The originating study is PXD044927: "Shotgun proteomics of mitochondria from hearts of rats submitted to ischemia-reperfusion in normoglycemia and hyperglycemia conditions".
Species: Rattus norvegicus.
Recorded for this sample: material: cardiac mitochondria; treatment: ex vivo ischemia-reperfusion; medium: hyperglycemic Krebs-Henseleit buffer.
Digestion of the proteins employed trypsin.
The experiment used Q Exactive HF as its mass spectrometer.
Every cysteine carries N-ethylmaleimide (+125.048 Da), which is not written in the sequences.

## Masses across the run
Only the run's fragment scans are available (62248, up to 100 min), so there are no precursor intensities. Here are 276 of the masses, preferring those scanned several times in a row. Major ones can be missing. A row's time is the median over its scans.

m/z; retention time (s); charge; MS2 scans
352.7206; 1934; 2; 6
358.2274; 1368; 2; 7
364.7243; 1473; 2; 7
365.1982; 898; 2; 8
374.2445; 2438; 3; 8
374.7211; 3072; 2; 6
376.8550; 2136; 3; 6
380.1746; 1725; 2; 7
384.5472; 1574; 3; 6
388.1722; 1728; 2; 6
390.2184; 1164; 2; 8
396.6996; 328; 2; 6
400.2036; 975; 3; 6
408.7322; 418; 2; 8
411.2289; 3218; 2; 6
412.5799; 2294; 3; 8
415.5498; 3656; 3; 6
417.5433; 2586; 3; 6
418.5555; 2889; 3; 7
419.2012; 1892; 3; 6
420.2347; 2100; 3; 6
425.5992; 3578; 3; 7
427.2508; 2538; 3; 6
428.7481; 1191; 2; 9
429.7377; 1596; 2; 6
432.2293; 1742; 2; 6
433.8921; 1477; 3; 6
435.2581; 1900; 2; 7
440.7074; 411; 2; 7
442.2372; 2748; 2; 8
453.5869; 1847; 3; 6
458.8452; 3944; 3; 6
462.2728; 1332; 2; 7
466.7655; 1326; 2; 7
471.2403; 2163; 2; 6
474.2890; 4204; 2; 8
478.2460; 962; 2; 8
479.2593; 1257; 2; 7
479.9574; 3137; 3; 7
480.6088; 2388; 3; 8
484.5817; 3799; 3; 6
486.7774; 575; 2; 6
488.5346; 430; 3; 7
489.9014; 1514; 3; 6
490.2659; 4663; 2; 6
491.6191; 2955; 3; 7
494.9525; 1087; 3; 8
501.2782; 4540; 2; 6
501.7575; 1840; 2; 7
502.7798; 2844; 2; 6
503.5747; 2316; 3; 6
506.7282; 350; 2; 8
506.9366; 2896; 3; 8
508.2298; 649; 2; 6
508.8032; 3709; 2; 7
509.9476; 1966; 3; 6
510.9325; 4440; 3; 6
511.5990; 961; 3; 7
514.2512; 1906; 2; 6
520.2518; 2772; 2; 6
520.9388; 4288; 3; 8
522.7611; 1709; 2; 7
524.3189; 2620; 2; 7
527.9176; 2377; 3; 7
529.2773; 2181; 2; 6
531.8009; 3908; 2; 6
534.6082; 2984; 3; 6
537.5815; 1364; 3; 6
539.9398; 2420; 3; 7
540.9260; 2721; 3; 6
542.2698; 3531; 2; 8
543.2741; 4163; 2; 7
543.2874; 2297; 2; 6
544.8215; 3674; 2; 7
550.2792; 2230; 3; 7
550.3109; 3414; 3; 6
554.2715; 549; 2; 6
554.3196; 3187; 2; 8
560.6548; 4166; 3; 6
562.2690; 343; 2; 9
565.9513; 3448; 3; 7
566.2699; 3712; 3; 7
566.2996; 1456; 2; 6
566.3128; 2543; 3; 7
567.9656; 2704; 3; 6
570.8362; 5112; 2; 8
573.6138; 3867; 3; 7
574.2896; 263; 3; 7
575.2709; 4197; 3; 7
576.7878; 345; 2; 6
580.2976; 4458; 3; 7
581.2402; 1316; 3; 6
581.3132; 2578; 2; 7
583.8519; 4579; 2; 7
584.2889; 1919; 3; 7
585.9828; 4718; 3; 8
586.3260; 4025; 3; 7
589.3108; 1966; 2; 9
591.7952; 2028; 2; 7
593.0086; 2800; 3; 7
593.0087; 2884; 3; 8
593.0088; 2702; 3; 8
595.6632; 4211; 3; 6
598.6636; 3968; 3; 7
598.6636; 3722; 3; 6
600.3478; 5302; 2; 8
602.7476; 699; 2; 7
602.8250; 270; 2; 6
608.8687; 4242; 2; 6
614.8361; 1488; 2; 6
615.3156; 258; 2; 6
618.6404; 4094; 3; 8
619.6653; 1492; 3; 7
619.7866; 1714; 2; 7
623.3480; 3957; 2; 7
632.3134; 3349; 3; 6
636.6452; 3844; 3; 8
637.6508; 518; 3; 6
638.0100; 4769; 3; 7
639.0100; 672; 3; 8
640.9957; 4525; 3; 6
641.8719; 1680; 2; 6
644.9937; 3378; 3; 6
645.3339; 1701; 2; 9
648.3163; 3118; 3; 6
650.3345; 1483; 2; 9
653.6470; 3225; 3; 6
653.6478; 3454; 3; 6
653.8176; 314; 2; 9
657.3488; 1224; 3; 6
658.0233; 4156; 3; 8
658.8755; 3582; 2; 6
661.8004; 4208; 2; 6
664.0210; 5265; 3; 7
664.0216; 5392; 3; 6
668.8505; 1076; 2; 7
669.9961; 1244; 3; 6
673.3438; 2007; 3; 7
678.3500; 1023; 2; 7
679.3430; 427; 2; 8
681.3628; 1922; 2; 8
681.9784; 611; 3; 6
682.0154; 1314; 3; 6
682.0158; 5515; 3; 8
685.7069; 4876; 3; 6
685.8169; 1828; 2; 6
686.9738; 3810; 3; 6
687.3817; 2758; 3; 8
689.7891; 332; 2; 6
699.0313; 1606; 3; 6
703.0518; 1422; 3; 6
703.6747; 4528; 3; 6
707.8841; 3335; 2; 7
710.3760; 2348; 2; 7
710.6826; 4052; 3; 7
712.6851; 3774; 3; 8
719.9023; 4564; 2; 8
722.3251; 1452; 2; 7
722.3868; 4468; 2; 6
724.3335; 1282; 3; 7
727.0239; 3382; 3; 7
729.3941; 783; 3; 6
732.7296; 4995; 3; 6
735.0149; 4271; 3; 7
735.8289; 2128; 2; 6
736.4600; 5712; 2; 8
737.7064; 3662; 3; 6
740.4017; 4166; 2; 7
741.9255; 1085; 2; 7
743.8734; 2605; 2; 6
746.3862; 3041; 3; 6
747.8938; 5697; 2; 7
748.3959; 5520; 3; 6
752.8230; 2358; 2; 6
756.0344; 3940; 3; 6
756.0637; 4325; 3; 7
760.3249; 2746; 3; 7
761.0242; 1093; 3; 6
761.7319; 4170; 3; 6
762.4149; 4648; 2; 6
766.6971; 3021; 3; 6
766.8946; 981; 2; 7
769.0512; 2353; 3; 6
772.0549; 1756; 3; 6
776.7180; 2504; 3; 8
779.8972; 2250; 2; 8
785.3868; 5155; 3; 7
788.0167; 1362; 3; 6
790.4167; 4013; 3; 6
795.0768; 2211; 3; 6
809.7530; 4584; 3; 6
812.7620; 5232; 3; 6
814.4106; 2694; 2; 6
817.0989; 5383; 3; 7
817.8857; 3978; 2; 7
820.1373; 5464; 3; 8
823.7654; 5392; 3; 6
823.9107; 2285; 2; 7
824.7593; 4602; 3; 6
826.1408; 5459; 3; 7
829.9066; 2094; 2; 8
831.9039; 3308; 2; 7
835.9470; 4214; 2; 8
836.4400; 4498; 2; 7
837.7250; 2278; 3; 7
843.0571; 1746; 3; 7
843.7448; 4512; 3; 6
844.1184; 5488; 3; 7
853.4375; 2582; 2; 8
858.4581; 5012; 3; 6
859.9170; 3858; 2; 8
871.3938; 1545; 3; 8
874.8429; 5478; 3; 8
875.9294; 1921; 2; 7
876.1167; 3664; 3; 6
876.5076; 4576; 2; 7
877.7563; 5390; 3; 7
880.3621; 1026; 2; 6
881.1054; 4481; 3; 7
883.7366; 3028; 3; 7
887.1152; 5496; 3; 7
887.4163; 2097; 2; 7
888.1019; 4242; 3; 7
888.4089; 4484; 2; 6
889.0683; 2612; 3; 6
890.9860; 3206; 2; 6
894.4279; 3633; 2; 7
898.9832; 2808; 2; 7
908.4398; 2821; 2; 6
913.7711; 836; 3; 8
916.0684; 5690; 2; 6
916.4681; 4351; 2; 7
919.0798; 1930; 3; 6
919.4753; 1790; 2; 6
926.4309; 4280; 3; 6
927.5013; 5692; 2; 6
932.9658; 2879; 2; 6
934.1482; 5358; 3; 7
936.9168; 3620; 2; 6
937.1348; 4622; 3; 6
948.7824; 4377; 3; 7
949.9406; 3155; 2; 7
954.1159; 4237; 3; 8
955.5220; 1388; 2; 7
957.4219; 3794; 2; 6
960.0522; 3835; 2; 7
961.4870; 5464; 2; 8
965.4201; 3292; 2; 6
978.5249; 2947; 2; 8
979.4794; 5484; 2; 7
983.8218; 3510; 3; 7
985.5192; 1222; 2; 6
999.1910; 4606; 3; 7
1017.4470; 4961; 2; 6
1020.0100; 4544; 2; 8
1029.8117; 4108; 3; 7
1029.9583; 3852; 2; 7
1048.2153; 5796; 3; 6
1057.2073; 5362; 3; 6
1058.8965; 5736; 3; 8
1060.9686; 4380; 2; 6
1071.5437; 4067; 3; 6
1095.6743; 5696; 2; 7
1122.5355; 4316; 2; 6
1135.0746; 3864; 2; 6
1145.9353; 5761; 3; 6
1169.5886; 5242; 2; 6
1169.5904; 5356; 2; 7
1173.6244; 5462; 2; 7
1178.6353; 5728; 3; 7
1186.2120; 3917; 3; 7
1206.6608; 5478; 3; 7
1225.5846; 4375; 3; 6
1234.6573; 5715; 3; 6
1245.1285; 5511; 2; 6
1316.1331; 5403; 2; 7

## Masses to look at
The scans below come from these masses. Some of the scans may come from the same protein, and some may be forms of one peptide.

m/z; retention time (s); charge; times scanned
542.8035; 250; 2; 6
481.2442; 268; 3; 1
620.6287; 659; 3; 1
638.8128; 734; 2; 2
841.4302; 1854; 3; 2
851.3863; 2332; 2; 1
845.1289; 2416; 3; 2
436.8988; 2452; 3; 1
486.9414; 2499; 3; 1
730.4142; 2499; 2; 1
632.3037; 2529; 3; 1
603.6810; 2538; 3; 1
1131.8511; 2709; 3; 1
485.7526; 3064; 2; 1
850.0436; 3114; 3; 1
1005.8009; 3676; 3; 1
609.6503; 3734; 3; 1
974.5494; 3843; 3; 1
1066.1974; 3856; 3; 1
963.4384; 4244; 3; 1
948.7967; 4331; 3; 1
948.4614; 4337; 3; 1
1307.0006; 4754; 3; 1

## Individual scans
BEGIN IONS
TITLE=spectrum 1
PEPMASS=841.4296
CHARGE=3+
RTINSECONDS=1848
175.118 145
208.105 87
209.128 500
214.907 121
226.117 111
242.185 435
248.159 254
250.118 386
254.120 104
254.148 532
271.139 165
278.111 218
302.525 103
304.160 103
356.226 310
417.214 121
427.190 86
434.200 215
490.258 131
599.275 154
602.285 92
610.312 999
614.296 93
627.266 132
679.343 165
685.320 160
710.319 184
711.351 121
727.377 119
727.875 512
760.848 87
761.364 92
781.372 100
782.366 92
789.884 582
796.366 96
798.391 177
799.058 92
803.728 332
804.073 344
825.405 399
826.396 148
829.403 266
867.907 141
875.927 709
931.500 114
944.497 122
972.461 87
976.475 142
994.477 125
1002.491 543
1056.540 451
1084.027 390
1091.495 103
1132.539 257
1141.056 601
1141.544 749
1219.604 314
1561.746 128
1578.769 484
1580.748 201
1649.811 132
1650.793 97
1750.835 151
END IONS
Ion assignments: -
Likeliest peptide: unassigned

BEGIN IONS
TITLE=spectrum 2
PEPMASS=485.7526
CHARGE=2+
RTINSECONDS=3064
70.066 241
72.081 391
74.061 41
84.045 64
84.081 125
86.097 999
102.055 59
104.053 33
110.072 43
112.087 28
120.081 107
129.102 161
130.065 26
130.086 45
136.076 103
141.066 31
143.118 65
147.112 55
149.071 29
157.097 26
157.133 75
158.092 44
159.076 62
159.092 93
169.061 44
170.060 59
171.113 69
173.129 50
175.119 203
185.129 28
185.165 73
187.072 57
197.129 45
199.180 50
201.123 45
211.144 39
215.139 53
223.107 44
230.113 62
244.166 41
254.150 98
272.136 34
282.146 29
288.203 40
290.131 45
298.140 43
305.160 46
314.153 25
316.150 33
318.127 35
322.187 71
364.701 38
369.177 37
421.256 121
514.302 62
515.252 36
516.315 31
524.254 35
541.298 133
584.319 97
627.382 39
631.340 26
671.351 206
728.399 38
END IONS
Ion assignments:
175.119 y1 +R
322.187 y2 +F
421.256 y3 +V
584.319 y4 +Y
671.351 y5 +S
187.072 b2 +EG
158.092 y1-NH3
305.160 y2-NH3
169.061 b2-H2O
282.146 b3-H2O
369.177 b4-H2O
102.055 a1
159.076 a2
143.118 internal-GI-CO
171.113 internal-GI
173.129 internal-IS-CO
201.123 internal-IS
72.081 imm(V)
84.045 imm(E-H2O)
86.097 imm(L/I)
112.087 imm(R-NH3)
120.081 imm(F)
136.076 imm(Y)
Likeliest peptide: EGISYVFR
How sure: 0.99
Protein: Myomesin-1 (Myom1, A0A8I6GBP8)

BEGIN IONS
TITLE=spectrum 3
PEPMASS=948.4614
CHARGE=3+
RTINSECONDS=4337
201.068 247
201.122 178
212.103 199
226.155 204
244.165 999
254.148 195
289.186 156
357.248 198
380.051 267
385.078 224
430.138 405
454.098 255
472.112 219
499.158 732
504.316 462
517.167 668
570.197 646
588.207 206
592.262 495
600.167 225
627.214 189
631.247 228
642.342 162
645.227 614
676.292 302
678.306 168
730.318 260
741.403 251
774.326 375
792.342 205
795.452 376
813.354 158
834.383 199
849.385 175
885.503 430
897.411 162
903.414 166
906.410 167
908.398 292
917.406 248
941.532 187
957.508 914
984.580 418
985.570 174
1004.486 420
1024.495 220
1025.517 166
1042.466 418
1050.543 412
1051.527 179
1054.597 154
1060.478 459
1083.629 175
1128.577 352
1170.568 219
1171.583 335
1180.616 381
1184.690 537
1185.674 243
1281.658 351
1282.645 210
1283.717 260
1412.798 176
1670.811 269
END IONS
Ion assignments:
244.165 y2 +PK
357.248 y3 +I
885.503 y8
984.580 y9 +V
1083.629 y10 +V
1184.690 y11 +T
1412.798 y13 +EV
957.508 y18^2+
1050.543 y20^2+ +GE
1128.577 y22^2+ +GV
430.138 b3 +CSN
517.167 b4 +S
588.207 b5 +A
645.227 b6 +G
226.155 y2-H2O
499.158 b4-H2O
570.197 b5-H2O
627.214 b6-H2O
201.068 a1
201.122 internal-VT
Likeliest peptide: CSNSAGVGEPSESTEVTVVGDKLDIPK
How sure: 0.99
Protein: Myomesin-1 (Myom1, A0A8I6GBP8)
Further peaks fit a co-eluting peptide: MTPSGYTLDQCIQTGVDNPGHPFIK [z=3] - y4 504.316, y7 795.452, y11 1180.616, y12 1281.658

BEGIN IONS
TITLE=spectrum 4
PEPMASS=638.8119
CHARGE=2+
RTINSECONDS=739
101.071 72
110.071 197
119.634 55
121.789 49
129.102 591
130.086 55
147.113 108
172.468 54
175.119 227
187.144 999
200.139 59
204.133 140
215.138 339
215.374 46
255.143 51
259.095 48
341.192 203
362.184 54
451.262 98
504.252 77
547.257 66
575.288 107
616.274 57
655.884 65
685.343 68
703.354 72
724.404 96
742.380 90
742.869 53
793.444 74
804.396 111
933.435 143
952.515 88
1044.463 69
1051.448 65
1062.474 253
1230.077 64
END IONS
Ion assignments:
147.113 y1 +K
204.133 y2 +G
341.192 y3 +H
504.252 y4 +Y
575.288 y5 +A
703.354 y6 +Q
804.396 y7 +T
933.435 y8 +E
1062.474 y9 +E
215.138 b2 +TL
129.102 y1-H2O
130.086 y1-NH3
1044.463 y9-H2O
187.144 a2
101.071 imm(Q)
110.071 imm(H)
Likeliest peptide: TLEETQAYHGK
How sure: 0.99
Protein: Myomesin-1 (Myom1, A0A8I6GBP8)

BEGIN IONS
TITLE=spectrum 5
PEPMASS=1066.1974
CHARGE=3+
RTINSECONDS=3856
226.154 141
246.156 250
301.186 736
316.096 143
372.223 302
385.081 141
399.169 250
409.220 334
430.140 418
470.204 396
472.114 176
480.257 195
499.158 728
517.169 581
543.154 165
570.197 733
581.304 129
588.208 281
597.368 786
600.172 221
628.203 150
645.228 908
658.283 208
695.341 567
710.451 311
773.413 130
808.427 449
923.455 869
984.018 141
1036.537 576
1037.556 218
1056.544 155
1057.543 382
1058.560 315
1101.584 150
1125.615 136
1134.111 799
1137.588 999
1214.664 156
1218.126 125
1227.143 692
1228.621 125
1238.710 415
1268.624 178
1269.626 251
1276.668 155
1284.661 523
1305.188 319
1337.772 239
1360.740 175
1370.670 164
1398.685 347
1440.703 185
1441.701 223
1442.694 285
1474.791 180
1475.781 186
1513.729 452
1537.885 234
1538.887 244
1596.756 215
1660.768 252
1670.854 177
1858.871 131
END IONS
Against scan 3, this peptide measures about 353.21 Da heavier. Shared peaks include scan 3's b3, b4, b5 and b6. Shifted by that mass: that scan's y2 to 597.368 (y6 here), y3 to 710.451 (y7 here), y8 to 1238.710 (y12 here), y9 to 1337.772 (y13 here), y11 to 1537.885 (y15 here).
Ion assignments:
301.186 y3 +PGK
372.223 y4 +A
597.368 y6 +PK
710.451 y7 +I
1238.710 y12
1337.772 y13 +V
1537.885 y15 +TV
1134.111 y22^2+
1227.143 y24^2+ +GE
1276.668 y25^2+ +V
1305.188 y26^2+ +G
316.096 b2 +CS
430.140 b3 +N
517.169 b4 +S
588.208 b5 +A
645.228 b6 +G
1125.615 y22-NH3^2+
1218.126 y24-H2O^2+
499.158 b4-H2O
570.197 b5-H2O
628.203 b6-NH3
226.154 internal-PK
1538.887 y15 M+1
Likeliest peptide: CSNSAGVGEPSESTEVTVVGDKLDIPKAPGK
How sure: 0.90
Protein: Myomesin-1 (Myom1, A0A8I6GBP8)
Further peaks fit a co-eluting peptide: SQEQM[Oxidation]DNFTLDINTAYAR [z=2] - y2 246.156, y3 409.220, y4 480.257, y5 581.304, y6 695.341, y7 808.427, y8 923.455, y9 1036.537, y10 1137.588, y11 1284.661, y13 1513.729, y14 1660.768

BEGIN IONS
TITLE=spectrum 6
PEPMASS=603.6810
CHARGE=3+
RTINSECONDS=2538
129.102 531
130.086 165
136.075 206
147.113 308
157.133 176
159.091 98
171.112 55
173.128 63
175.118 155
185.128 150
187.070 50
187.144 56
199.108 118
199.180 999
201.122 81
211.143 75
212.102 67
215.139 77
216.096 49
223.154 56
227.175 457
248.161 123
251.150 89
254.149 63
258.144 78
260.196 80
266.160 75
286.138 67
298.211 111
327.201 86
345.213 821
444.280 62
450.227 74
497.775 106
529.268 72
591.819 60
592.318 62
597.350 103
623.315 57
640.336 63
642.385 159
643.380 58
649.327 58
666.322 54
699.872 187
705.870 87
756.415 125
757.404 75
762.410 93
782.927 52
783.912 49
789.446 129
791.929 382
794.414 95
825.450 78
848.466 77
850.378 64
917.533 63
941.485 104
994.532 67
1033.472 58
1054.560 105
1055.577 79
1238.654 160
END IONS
Ion assignments:
147.113 y1 +K
248.161 y2 +T
345.213 y3 +P
444.280 y4 +V
642.385 y6 +PT
789.446 y7 +F
917.533 y8 +K
592.318 y10^2+ +EH
699.872 y12^2+ +SQ
756.415 y13^2+ +L
791.929 y14^2+ +A
848.466 y15^2+ +L
227.175 b2 +LL
298.211 b3 +A
129.102 y1-H2O
130.086 y1-NH3
327.201 y3-H2O
782.927 y14-H2O^2+
199.180 a2
157.133 internal-LA-CO
171.112 internal-PT-CO
173.128 internal-LS-CO
185.128 internal-LA
199.108 internal-PT
201.122 internal-LS
216.096 internal-SQ
266.160 internal-HK
Likeliest peptide: LLALSQEHKFPTVPTK
How sure: 0.99
Protein: Myomesin-1 (Myom1, A0A8I6GBP8)

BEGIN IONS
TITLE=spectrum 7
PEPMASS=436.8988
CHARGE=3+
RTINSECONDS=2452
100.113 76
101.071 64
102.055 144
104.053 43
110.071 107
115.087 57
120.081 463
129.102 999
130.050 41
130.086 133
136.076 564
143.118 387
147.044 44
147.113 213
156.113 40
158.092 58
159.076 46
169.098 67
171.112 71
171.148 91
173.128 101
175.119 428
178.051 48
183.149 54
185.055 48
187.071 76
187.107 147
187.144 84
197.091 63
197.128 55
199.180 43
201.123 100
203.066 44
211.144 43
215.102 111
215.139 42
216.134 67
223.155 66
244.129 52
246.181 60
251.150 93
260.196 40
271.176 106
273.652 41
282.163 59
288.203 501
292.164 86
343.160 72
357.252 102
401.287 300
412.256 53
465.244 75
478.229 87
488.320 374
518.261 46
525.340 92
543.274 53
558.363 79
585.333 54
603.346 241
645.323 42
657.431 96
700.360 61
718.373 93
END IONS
Ion assignments:
175.119 y1 +R
288.203 y2 +L
401.287 y3 +L
488.320 y4 +S
603.346 y5 +D
718.373 y6 +D
292.164 b2 +YK
478.229 b4 +GE
158.092 y1-NH3
271.176 y2-NH3
585.333 y5-H2O
700.360 y6-H2O
102.055 imm(E)
136.076 imm(Y)
Likeliest peptide: YKGELDDSLLR
How sure: 0.99
Protein: Myomesin-1 (Myom1, A0A8I6GBP8)

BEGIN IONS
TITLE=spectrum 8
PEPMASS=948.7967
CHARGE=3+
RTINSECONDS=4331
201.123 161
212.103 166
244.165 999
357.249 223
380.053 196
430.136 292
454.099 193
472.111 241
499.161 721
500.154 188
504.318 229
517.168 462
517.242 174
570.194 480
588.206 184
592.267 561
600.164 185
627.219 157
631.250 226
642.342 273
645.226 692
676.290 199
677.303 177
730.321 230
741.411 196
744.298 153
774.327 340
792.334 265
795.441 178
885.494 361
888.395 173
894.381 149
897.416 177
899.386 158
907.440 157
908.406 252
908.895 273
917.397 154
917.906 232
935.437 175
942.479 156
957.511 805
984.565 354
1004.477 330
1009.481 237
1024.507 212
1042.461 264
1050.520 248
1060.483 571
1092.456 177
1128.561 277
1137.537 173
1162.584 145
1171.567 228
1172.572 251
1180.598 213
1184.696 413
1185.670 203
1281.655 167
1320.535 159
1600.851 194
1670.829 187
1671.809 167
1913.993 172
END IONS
Ion assignments:
244.165 y2 +PK
357.249 y3 +I
885.494 y8
984.565 y9 +V
1184.696 y11 +TV
1600.851 y15
1913.993 y18 +PSE
957.511 y18^2+
1050.520 y20^2+ +GE
1128.561 y22^2+ +GV
430.136 b3 +CSN
517.168 b4 +S
588.206 b5 +A
645.226 b6 +G
744.298 b7 +V
499.161 b4-H2O
570.194 b5-H2O
627.219 b6-H2O
201.123 internal-VT
631.250 internal-PSESTE
Likeliest peptide: CSNSAGVGEPSESTEVTVVGDKLDIPK with an M+1 precursor
How sure: 0.90
Protein: Myomesin-1 (Myom1, A0A8I6GBP8)

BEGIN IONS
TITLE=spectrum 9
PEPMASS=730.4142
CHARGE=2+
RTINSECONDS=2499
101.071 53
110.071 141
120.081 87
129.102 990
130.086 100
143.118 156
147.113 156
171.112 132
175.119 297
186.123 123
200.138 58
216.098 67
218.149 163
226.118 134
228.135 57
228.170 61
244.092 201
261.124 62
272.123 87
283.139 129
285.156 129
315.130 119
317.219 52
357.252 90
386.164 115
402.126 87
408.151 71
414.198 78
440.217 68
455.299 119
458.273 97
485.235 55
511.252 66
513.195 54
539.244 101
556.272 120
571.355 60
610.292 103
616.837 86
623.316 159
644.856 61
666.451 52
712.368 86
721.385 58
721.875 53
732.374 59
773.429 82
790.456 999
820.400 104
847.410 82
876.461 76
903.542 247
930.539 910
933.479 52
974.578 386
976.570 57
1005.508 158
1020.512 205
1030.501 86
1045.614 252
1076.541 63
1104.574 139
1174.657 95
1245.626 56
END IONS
Ion assignments:
175.119 y1 +R
790.456 y6
903.542 y7 +I
974.578 y8 +A
1045.614 y9 +A
1174.657 y10 +E
644.856 y11^2+ +N
171.112 b2 +GL
285.156 b3 +N
414.198 b4 +E
485.235 b5 +A
556.272 b6 +A
773.429 y6-NH3
539.244 b6-NH3
143.118 a2
272.123 internal-EAA
315.130 internal-NEA
386.164 internal-NEAA
Likeliest peptide: GLNEAAIPNKYLR with an M+1 precursor
How sure: 0.99
Protein: Myomesin-1 (Myom1, A0A8I6GBP8)

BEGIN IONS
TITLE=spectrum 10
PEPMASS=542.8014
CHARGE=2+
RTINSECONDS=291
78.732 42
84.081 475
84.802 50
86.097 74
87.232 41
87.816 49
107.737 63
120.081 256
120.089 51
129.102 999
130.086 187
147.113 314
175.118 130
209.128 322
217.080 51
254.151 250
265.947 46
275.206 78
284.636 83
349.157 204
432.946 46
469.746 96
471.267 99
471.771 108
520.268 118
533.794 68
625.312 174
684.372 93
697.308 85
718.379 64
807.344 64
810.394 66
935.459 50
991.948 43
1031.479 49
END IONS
Ion assignments: -
Likeliest peptide: no confident match

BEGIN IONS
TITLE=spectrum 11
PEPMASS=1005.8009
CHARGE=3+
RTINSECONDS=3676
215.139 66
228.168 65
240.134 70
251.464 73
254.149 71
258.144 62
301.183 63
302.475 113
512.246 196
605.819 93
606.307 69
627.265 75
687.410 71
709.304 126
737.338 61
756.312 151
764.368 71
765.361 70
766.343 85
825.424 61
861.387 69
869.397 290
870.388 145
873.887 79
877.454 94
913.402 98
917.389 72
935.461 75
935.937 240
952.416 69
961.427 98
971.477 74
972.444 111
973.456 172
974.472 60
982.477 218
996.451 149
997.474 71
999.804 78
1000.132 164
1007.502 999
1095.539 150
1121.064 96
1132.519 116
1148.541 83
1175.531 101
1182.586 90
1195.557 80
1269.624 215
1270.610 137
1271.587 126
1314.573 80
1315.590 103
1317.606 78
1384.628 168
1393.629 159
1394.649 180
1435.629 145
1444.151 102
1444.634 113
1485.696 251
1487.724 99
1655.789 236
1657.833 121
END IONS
Ion assignments:
512.246 y4
627.265 y5 +D
756.312 y6 +E
869.397 y7 +L
982.477 y8 +L
1095.539 y9 +L
1182.586 y10 +S
1269.624 y11 +S
1485.696 y13 +TD
1655.789 y15 +GL
1314.573 y23^2+
1393.629 y25^2+ +AS
1444.151 y26^2+ +T
301.183 b3 +KTA
709.304 b13^2+
873.887 b16^2+ +LTD
917.389 b17^2+ +S
1384.628 y25-H2O^2+
1435.629 y26-NH3^2+
952.416 b18-NH3^2+
999.804 p-H2O^3+
1000.132 p-NH3^3+
Likeliest peptide: KTASSYDYGYSHGLTDSSLLLEDYSSR
How sure: 0.99
Protein: Myomesin-1 (Myom1, A0A8I6GBP8)

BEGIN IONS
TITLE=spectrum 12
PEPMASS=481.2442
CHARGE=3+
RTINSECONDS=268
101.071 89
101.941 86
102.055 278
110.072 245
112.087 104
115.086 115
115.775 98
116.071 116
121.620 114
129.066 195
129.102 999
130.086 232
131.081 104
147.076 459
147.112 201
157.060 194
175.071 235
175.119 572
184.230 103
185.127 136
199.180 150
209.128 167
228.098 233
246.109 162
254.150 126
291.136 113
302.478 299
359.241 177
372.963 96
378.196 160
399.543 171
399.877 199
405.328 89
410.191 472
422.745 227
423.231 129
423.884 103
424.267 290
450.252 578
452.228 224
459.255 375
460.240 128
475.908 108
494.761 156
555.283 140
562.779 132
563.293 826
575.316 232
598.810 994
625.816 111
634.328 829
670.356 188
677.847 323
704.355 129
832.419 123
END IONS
Ion assignments:
175.119 y1 +R
359.241 y3 +AL
575.316 y5 +SE
704.355 y6 +E
832.419 y7 +Q
494.761 y8^2+ +R
563.293 y9^2+ +H
598.810 y10^2+ +A
399.543 y10^3+
634.328 y11^2+ +A
677.847 y12^2+ +S
175.071 b2 +SS
246.109 b3 +A
625.816 y11-NH3^2+
157.060 b2-H2O
228.098 b3-H2O
147.076 a2
185.127 internal-AL
101.071 imm(Q)
102.055 imm(E)
110.072 imm(H)
112.087 imm(R-NH3)
399.877 y10^3+ M+1
Likeliest peptide: SSAAHRQESEALR
How sure: 0.99
Protein: Myomesin-1 (Myom1, A0A8I6GBP8)

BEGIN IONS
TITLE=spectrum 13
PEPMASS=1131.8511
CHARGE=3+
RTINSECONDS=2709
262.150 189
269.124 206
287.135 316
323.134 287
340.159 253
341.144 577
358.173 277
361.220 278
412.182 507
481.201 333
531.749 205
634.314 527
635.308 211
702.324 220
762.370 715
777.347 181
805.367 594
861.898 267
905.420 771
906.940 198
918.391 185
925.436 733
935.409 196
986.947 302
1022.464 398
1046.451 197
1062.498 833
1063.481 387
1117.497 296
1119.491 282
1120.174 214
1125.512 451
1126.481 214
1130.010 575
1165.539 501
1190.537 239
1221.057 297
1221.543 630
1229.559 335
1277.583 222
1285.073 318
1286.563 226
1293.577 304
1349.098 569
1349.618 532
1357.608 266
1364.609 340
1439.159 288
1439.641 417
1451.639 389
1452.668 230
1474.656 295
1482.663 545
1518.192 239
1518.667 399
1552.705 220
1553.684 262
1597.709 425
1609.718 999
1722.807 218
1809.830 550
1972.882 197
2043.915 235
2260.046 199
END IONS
Ion assignments:
262.150 y2 +SR
361.220 y3 +V
634.314 y6 +GSE
762.370 y7 +Q
925.436 y8 +Y
1062.498 y9 +H
531.749 y9^2+
1190.537 y10 +Q
1277.583 y11 +S
1364.609 y12 +S
1451.639 y13 +S
1552.705 y14 +T
1609.718 y15 +G
805.367 y15^2+
1722.807 y16 +L
861.898 y16^2+
1809.830 y17 +S
905.420 y17^2+
1972.882 y18 +Y
986.947 y18^2+
2043.915 y19 +A
1022.464 y19^2+
1130.010 y21^2+ +SK
1165.539 y22^2+ +A
1229.559 y23^2+ +Q
1357.608 y25^2+ +QQ
1439.159 y26^2+ +Y
1482.663 y27^2+ +S
1518.192 y28^2+ +A
287.135 b3 +QAS
358.173 b4 +A
935.409 b9
1063.481 b10 +Q
1221.543 b12 +AS
1349.618 b13 +K
1221.057 y23-NH3^2+
1285.073 y24-NH3^2+
1349.098 y25-NH3^2+
269.124 b3-H2O
340.159 b4-H2O
341.144 b4-NH3
412.182 b5-NH3
918.391 b9-NH3
1046.451 b10-NH3
1117.497 b11-NH3
702.324 b14-NH3^2+
1125.512 p-H2O^3+
Likeliest peptide: QASAASYQQQASKAYSLGTSSSQHYQGSEVSR with an M+1 precursor
How sure: 0.85
Protein: Myomesin-1 (Myom1, A0A8I6GBP8)

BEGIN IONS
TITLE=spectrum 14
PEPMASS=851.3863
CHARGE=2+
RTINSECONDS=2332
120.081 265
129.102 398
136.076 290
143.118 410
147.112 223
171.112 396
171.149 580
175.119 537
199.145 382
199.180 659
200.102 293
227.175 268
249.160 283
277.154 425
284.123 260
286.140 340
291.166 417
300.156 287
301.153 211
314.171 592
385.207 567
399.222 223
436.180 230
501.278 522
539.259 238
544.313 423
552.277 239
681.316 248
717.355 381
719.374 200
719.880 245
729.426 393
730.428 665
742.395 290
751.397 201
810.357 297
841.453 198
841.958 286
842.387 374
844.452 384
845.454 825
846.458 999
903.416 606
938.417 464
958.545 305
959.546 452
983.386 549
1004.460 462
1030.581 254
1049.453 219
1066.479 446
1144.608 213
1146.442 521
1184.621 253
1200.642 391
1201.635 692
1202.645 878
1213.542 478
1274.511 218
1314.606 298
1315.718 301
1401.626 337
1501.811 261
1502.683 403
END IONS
Ion assignments:
175.119 y1 +R
552.277 y4 +TFE
681.316 y5 +E
810.357 y6 +E
938.417 y7 +Q
1066.479 y8 +Q
1213.542 y9 +F
1314.606 y10 +T
1401.626 y11 +S
1502.683 y12 +T
200.102 b2 +QA
301.153 b3 +T
1049.453 y8-NH3
284.123 b3-NH3
842.387 p-H2O^2+
120.081 imm(F)
Likeliest peptide: QATSTFQQEETFER
How sure: 0.99
Protein: Myomesin-1 (Myom1, A0A8I6GBP8)

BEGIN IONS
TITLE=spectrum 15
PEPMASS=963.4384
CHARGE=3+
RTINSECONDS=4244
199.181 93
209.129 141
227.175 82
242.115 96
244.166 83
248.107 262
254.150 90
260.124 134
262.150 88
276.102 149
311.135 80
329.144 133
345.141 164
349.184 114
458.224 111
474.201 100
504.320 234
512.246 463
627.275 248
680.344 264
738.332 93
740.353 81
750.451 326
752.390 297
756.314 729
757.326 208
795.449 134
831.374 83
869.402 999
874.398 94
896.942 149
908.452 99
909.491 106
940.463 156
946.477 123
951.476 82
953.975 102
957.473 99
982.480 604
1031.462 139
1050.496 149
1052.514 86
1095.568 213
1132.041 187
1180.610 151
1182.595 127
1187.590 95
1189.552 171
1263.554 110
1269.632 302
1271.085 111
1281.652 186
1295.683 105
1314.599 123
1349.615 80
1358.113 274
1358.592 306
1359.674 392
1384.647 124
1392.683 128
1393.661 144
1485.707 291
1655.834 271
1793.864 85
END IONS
Ion assignments:
262.150 y2 +SR
349.184 y3 +S
512.246 y4 +Y
627.275 y5 +D
756.314 y6 +E
869.402 y7 +L
982.480 y8 +L
1095.568 y9 +L
1182.595 y10 +S
1269.632 y11 +S
1384.647 y12 +D
1485.707 y13 +T
1655.834 y15 +GL
896.942 y16^2+ +H
940.463 y17^2+ +S
1050.496 y19^2+ +GY
1132.041 y20^2+ +Y
1189.552 y21^2+ +D
1271.085 y22^2+ +Y
1314.599 y23^2+ +S
1358.113 y24^2+ +S
260.124 b3 +TAS
1349.615 y24-NH3^2+
242.115 b3-H2O
329.144 b4-H2O
199.181 internal-LL-CO
227.175 internal-LL
Likeliest peptide: TASSYDYGYSHGLTDSSLLLEDYSSR with an M+1 precursor
How sure: 0.99
Protein: Myomesin-1 (Myom1, A0A8I6GBP8)

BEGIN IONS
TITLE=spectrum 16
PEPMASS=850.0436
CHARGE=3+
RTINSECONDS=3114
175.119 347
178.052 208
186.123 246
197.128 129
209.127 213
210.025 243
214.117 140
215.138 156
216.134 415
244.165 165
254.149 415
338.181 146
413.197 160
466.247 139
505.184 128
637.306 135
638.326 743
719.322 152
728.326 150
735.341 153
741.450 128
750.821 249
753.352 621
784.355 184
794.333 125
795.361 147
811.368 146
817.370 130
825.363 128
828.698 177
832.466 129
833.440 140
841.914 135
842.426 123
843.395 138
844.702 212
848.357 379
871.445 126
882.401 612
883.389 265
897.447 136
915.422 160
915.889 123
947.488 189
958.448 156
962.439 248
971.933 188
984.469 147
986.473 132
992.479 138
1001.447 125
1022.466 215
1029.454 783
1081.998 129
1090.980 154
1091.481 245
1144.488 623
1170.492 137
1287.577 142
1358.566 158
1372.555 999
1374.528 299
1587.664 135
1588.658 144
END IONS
Ion assignments:
175.119 y1 +R
338.181 y2 +Y
466.247 y3 +Q
638.326 y5 +TA
753.352 y6 +D
882.401 y7 +E
1029.454 y8 +F
1144.488 y9 +D
1372.555 y10 +C
750.821 y11^2+ +K
1587.664 y12 +S
794.333 y12^2+
915.422 y14^2+ +EI
971.933 y15^2+ +L
1022.466 y16^2+ +T
1090.980 y17^2+ +H
505.184 b4
719.322 b6 +TL
848.357 b7 +E
735.341 y6-H2O
1081.998 y17-H2O^2+
784.355 b7-CH4SO
897.447 b8-CH4SO
984.469 b9-CH4SO
825.363 b13-NH3^2+
197.128 internal-TL-H2O
215.138 internal-TL
216.134 internal-SK
1091.481 y17^2+ M+1
1588.658 y12 M+1
Likeliest peptide: YGM[Oxidation]HTLEISKCDFEDTAQYR
How sure: 0.99
Protein: Myomesin-1 (Myom1, A0A8I6GBP8)

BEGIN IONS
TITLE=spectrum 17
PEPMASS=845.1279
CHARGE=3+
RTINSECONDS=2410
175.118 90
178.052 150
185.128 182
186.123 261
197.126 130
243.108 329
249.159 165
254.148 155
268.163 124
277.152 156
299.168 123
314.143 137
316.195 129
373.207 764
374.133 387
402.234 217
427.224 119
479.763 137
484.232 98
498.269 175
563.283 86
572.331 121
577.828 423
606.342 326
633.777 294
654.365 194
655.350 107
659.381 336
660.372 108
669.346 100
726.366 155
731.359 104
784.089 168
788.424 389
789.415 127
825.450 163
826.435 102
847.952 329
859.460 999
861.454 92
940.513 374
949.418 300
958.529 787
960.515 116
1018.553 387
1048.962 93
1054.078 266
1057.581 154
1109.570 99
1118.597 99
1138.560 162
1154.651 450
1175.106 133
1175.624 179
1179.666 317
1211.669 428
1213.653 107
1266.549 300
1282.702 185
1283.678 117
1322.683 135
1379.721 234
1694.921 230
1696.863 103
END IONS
Ion assignments:
402.234 y4
659.381 y6 +TR
788.424 y7 +E
859.460 y8 +A
958.529 y9 +V
479.763 y9^2+
1057.581 y10 +V
1154.651 y11 +P
577.828 y11^2+
1211.669 y12 +G
606.342 y12^2+
1282.702 y13 +A
1694.921 y17
847.952 y17^2+
940.513 y19^2+ +GK
1018.553 y21^2+ +GV
1054.078 y22^2+ +A
185.128 b2 +AI
299.168 b3 +N
427.224 b4 +Q
498.269 b5 +A
654.365 b7 +GV
1322.683 b14
1379.721 b15 +G
186.123 internal-GK
197.126 internal-PV
243.108 internal-NQ
254.148 internal-GPV
314.143 internal-NQA
Likeliest peptide: AINQAGVGKPSDLAGPVVAETRPGTK
How sure: 0.99
Protein: Myomesin-1 (Myom1, A0A8I6GBP8)

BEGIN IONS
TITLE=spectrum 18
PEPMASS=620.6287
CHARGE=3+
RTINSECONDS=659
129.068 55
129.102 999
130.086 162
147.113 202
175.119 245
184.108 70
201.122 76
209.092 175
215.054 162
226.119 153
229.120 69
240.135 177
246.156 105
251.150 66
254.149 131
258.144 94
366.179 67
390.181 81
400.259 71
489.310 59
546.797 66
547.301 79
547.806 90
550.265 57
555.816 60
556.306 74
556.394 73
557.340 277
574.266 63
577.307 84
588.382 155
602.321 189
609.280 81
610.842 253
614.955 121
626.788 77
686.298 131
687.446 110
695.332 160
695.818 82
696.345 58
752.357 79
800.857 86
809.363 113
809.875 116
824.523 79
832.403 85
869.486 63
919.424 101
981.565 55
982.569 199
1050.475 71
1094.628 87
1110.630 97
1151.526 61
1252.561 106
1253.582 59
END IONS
Ion assignments:
147.113 y1 +K
695.332 y5
832.403 y6 +H
919.424 y7 +S
1050.475 y8 +M
1151.526 y9 +T
1252.561 y10 +T
626.788 y10^2+
809.363 y13^2+ +DLH
129.102 y1-H2O
130.086 y1-NH3
258.144 y2-H2O
686.298 y11-H2O^2+
800.857 y13-NH3^2+
226.119 b2-NH3
574.266 b10-H2O^2+
614.955 p-NH3^3+
366.179 internal-DLH
Likeliest peptide: NKDLHTTMSHYQQEK
How sure: 0.99
Protein: Myomesin-1 (Myom1, A0A8I6GBP8)

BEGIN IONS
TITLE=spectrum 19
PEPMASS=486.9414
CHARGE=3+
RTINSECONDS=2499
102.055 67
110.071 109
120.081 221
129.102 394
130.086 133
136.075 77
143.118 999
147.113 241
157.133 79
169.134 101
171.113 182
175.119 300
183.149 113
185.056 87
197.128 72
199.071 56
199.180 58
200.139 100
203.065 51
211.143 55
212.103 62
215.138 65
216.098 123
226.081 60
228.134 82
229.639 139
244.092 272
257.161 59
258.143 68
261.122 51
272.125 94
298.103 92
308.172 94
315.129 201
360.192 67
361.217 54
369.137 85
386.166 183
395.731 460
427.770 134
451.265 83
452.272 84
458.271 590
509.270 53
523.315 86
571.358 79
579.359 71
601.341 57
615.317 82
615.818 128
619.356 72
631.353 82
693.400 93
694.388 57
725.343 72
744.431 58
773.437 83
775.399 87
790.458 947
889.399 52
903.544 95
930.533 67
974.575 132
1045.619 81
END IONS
Ion assignments:
175.119 y1 +R
451.265 y3 +YL
579.359 y4 +K
693.400 y5 +N
790.458 y6 +P
395.731 y6^2+
903.544 y7 +I
452.272 y7^2+
974.575 y8 +A
1045.619 y9 +A
523.315 y9^2+
171.113 b2 +GL
773.437 y6-NH3
143.118 a2
257.161 a3
183.149 internal-IP-CO
200.139 internal-LN-CO
211.143 internal-IP
212.103 internal-PN
216.098 internal-NE-CO
226.081 internal-NE-H2O
228.134 internal-LN
244.092 internal-NE
272.125 internal-EAA
315.129 internal-NEA
386.166 internal-NEAA
102.055 imm(E)
136.075 imm(Y)
Likeliest peptide: GLNEAAIPNKYLR
How sure: 0.99
Protein: Myomesin-1 (Myom1, A0A8I6GBP8)
Further peaks fit a co-eluting peptide: DDNGKPYVLPSVR [z=3] - y3 361.217, y4 458.271, y5 571.358, b8 889.399, y8 930.533

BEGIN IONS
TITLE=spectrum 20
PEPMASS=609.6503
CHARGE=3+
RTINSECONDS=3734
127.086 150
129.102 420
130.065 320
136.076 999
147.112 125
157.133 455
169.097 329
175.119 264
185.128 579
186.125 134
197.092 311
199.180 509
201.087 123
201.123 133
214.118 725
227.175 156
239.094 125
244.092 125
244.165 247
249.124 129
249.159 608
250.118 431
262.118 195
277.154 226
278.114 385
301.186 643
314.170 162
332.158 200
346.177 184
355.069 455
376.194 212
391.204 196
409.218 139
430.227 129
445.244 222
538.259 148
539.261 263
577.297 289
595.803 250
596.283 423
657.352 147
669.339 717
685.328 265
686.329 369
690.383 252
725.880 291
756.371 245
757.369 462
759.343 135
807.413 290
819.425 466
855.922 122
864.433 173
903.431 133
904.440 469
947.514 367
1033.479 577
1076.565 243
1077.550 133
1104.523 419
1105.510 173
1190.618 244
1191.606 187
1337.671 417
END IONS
Ion assignments:
147.112 y1 +K
244.165 y2 +P
301.186 y3 +G
430.227 y4 +E
577.297 y5 +F
690.383 y6 +I
819.425 y7 +E
947.514 y8 +K
1076.565 y9 +E
595.803 y10^2+ +N
1337.671 y11 +F
669.339 y11^2+
725.880 y12^2+ +I
807.413 y13^2+ +Y
864.433 y14^2+ +N
214.118 b2 +VN
129.102 y1-H2O
855.922 y14-NH3^2+
197.092 b2-NH3
186.125 a2
136.076 imm(Y)
Likeliest peptide: VNYIFNEKEIFEGPK
How sure: 0.99
Protein: Myomesin-1 (Myom1, A0A8I6GBP8)
Further peaks fit a co-eluting peptide: IAEFAFEYAR [z=2] - y1 175.119, b2 185.128, b3 314.170, y3 409.218, y4 538.259, y5 685.328, y6 756.371, y7 903.431

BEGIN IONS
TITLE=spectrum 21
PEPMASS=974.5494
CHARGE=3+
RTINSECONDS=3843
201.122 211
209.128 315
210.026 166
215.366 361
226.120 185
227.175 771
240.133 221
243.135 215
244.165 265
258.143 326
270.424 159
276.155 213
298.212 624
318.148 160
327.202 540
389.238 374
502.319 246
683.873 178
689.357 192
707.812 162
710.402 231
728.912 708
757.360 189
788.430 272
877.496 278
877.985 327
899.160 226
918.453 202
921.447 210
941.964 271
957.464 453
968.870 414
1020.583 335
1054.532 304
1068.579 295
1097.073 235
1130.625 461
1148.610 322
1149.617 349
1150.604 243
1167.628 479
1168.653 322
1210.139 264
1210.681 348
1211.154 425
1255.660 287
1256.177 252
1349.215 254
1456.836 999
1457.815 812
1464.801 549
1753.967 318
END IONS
Ion assignments:
276.155 y2 +EK
389.238 y3 +L
502.319 y4 +I
1130.625 y10
1456.836 y13 +PTK
728.912 y13^2+
1753.967 y16 +PTV
877.496 y16^2+
1255.660 y22^2+
227.175 b2 +LL
298.212 b3 +A
1020.583 b9
1464.801 b13
258.143 y2-H2O
1150.604 b10-NH3
327.202 internal-PTK
Likeliest peptide: LLALSQEHKFPTVPTKSELAVEILEK with an M+1 precursor
How sure: 0.75
Alternative assignments: LLALSQ[Deamidated]EHKFPTVPTKSELAVEILEK (0.10)
The 1 Da shift has two readings: isotope or deamidation.
Protein: Myomesin-1 (Myom1, A0A8I6GBP8)

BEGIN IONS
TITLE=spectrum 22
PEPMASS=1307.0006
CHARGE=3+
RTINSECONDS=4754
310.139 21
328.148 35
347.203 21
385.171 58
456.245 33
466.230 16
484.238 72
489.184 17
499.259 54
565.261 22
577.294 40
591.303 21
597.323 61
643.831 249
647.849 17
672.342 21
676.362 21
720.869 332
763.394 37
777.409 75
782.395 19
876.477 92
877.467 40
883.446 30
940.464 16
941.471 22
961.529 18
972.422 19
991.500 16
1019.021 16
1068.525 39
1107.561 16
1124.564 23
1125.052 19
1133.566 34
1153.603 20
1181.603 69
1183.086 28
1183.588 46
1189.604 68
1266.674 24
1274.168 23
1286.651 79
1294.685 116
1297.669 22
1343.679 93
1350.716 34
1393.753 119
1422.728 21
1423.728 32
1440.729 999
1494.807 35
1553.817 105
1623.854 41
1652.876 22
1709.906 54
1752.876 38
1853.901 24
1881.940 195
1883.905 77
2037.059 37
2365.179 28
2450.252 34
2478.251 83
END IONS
Ion assignments:
347.203 y3 +ATR
577.294 y5 +TE
676.362 y6 +V
763.394 y7 +S
876.477 y8 +L
991.500 y9 +D
1189.604 y11 +PT
1286.651 y12 +P
643.831 y12^2+
1343.679 y13 +G
672.342 y13^2+
1440.729 y14 +P
720.869 y14^2+
1553.817 y15 +I
777.409 y15^2+
1652.876 y16 +V
1709.906 y17 +G
2037.059 y20 +PTE
1019.021 y20^2+
499.259 b5
782.395 b7 +PW
883.446 b8 +T
940.464 b9 +G
1068.525 b10 +Q
1181.603 b11 +I
591.303 b11^2+
1294.685 b12 +I
647.849 b12^2+
1393.753 b13 +V
1494.807 b14 +T
1623.854 b15 +E
1752.876 b16 +E
1881.940 b17 +E
941.471 b17^2+
1133.566 b21^2+
2365.179 b22 +V
1183.086 b22^2+
2478.251 b23 +I
1422.728 y14-H2O
1125.052 b21-NH3^2+
1153.603 a11
2450.252 a23
310.139 internal-EPT-H2O
328.148 internal-EPT
385.171 internal-PTEG
484.238 internal-PTEGV
489.184 internal-TEEE
565.261 internal-PGPPTD
597.323 internal-PTEGVI
1183.588 b22^2+ M+1
1423.728 y14-H2O M+1
Likeliest peptide: SRPSAPWTGQIIVTEEEPTEGVIPGPPTDLSVTEATR with an M+1 precursor
How sure: 0.99
Protein: Myomesin-1 (Myom1, A0A8I6GBP8)

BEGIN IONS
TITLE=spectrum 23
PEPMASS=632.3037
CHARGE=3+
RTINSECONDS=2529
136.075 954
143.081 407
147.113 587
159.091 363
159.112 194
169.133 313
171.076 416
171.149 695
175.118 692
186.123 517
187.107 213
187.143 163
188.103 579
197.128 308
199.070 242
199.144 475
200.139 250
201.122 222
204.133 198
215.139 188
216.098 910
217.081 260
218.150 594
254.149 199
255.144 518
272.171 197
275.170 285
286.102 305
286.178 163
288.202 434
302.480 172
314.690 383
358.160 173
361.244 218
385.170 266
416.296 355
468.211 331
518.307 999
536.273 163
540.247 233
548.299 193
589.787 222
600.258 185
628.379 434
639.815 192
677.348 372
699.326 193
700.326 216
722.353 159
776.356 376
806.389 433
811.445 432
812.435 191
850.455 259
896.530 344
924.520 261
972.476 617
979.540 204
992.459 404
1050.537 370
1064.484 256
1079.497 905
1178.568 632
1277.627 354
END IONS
Ion assignments:
147.113 y1 +K
218.150 y2 +A
548.299 y5 +SKD
677.348 y6 +E
806.389 y7 +E
992.459 y8 +W
1079.497 y9 +S
540.247 y9^2+
1178.568 y10 +V
589.787 y10^2+
1277.627 y11 +V
216.098 b2 +NT
200.139 y2-H2O
201.122 y2-NH3
199.070 b2-NH3
600.258 b6-H2O
699.326 b7-H2O
188.103 a2
286.178 internal-SVV
159.091 imm(W)
Likeliest peptide: NTDTSVVVSWEESKDAK
How sure: 0.99
Protein: Myomesin-1 (Myom1, A0A8I6GBP8)

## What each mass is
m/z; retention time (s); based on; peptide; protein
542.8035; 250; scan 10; no label; -
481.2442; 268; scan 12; SSAAHRQESEALR; Myom1
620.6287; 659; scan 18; NKDLHTTMSHYQQEK; Myom1
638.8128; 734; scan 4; TLEETQAYHGK; Myom1
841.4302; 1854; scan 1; no label; -
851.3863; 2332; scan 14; QATSTFQQEETFER; Myom1
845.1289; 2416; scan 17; AINQAGVGKPSDLAGPVVAETRPGTK; Myom1
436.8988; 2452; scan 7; YKGELDDSLLR; Myom1
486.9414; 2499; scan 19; GLNEAAIPNKYLR; Myom1
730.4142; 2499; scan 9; GLNEAAIPNKYLR with an M+1 precursor; Myom1
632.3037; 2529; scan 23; NTDTSVVVSWEESKDAK; Myom1
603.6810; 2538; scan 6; LLALSQEHKFPTVPTK; Myom1
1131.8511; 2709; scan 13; QASAASYQQQASKAYSLGTSSSQHYQGSEVSR with an M+1 precursor; Myom1
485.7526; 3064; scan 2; EGISYVFR; Myom1
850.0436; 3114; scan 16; YGM[Oxidation]HTLEISKCDFEDTAQYR; Myom1
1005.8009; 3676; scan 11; KTASSYDYGYSHGLTDSSLLLEDYSSR; Myom1
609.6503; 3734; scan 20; VNYIFNEKEIFEGPK; Myom1
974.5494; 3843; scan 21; LLALSQEHKFPTVPTKSELAVEILEK with an M+1 precursor (uncertain); Myom1
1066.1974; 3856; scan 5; CSNSAGVGEPSESTEVTVVGDKLDIPKAPGK; Myom1
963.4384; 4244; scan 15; TASSYDYGYSHGLTDSSLLLEDYSSR with an M+1 precursor; Myom1
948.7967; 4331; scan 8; CSNSAGVGEPSESTEVTVVGDKLDIPK with an M+1 precursor; Myom1
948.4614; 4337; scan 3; CSNSAGVGEPSESTEVTVVGDKLDIPK; Myom1
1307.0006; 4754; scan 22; SRPSAPWTGQIIVTEEEPTEGVIPGPPTDLSVTEATR with an M+1 precursor; Myom1

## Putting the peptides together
- Scans 2, 3, 4, 5, 6, 7, 8, 9, 11, 12, 13, 14, 15, 16, 17, 18, 19, 20, 21, 22 and 23: 19 peptides of Myomesin-1 (Myom1, A0A8I6GBP8). These scans cover residues 19-33, 50-121, 229-242, 261-271, 336-355, 376-386, 618-654, 717-747, 753-769, 1093-1105, 1111-1118, 1121-1146, 1236-1261 and 1279-1293 of its 1689 residues.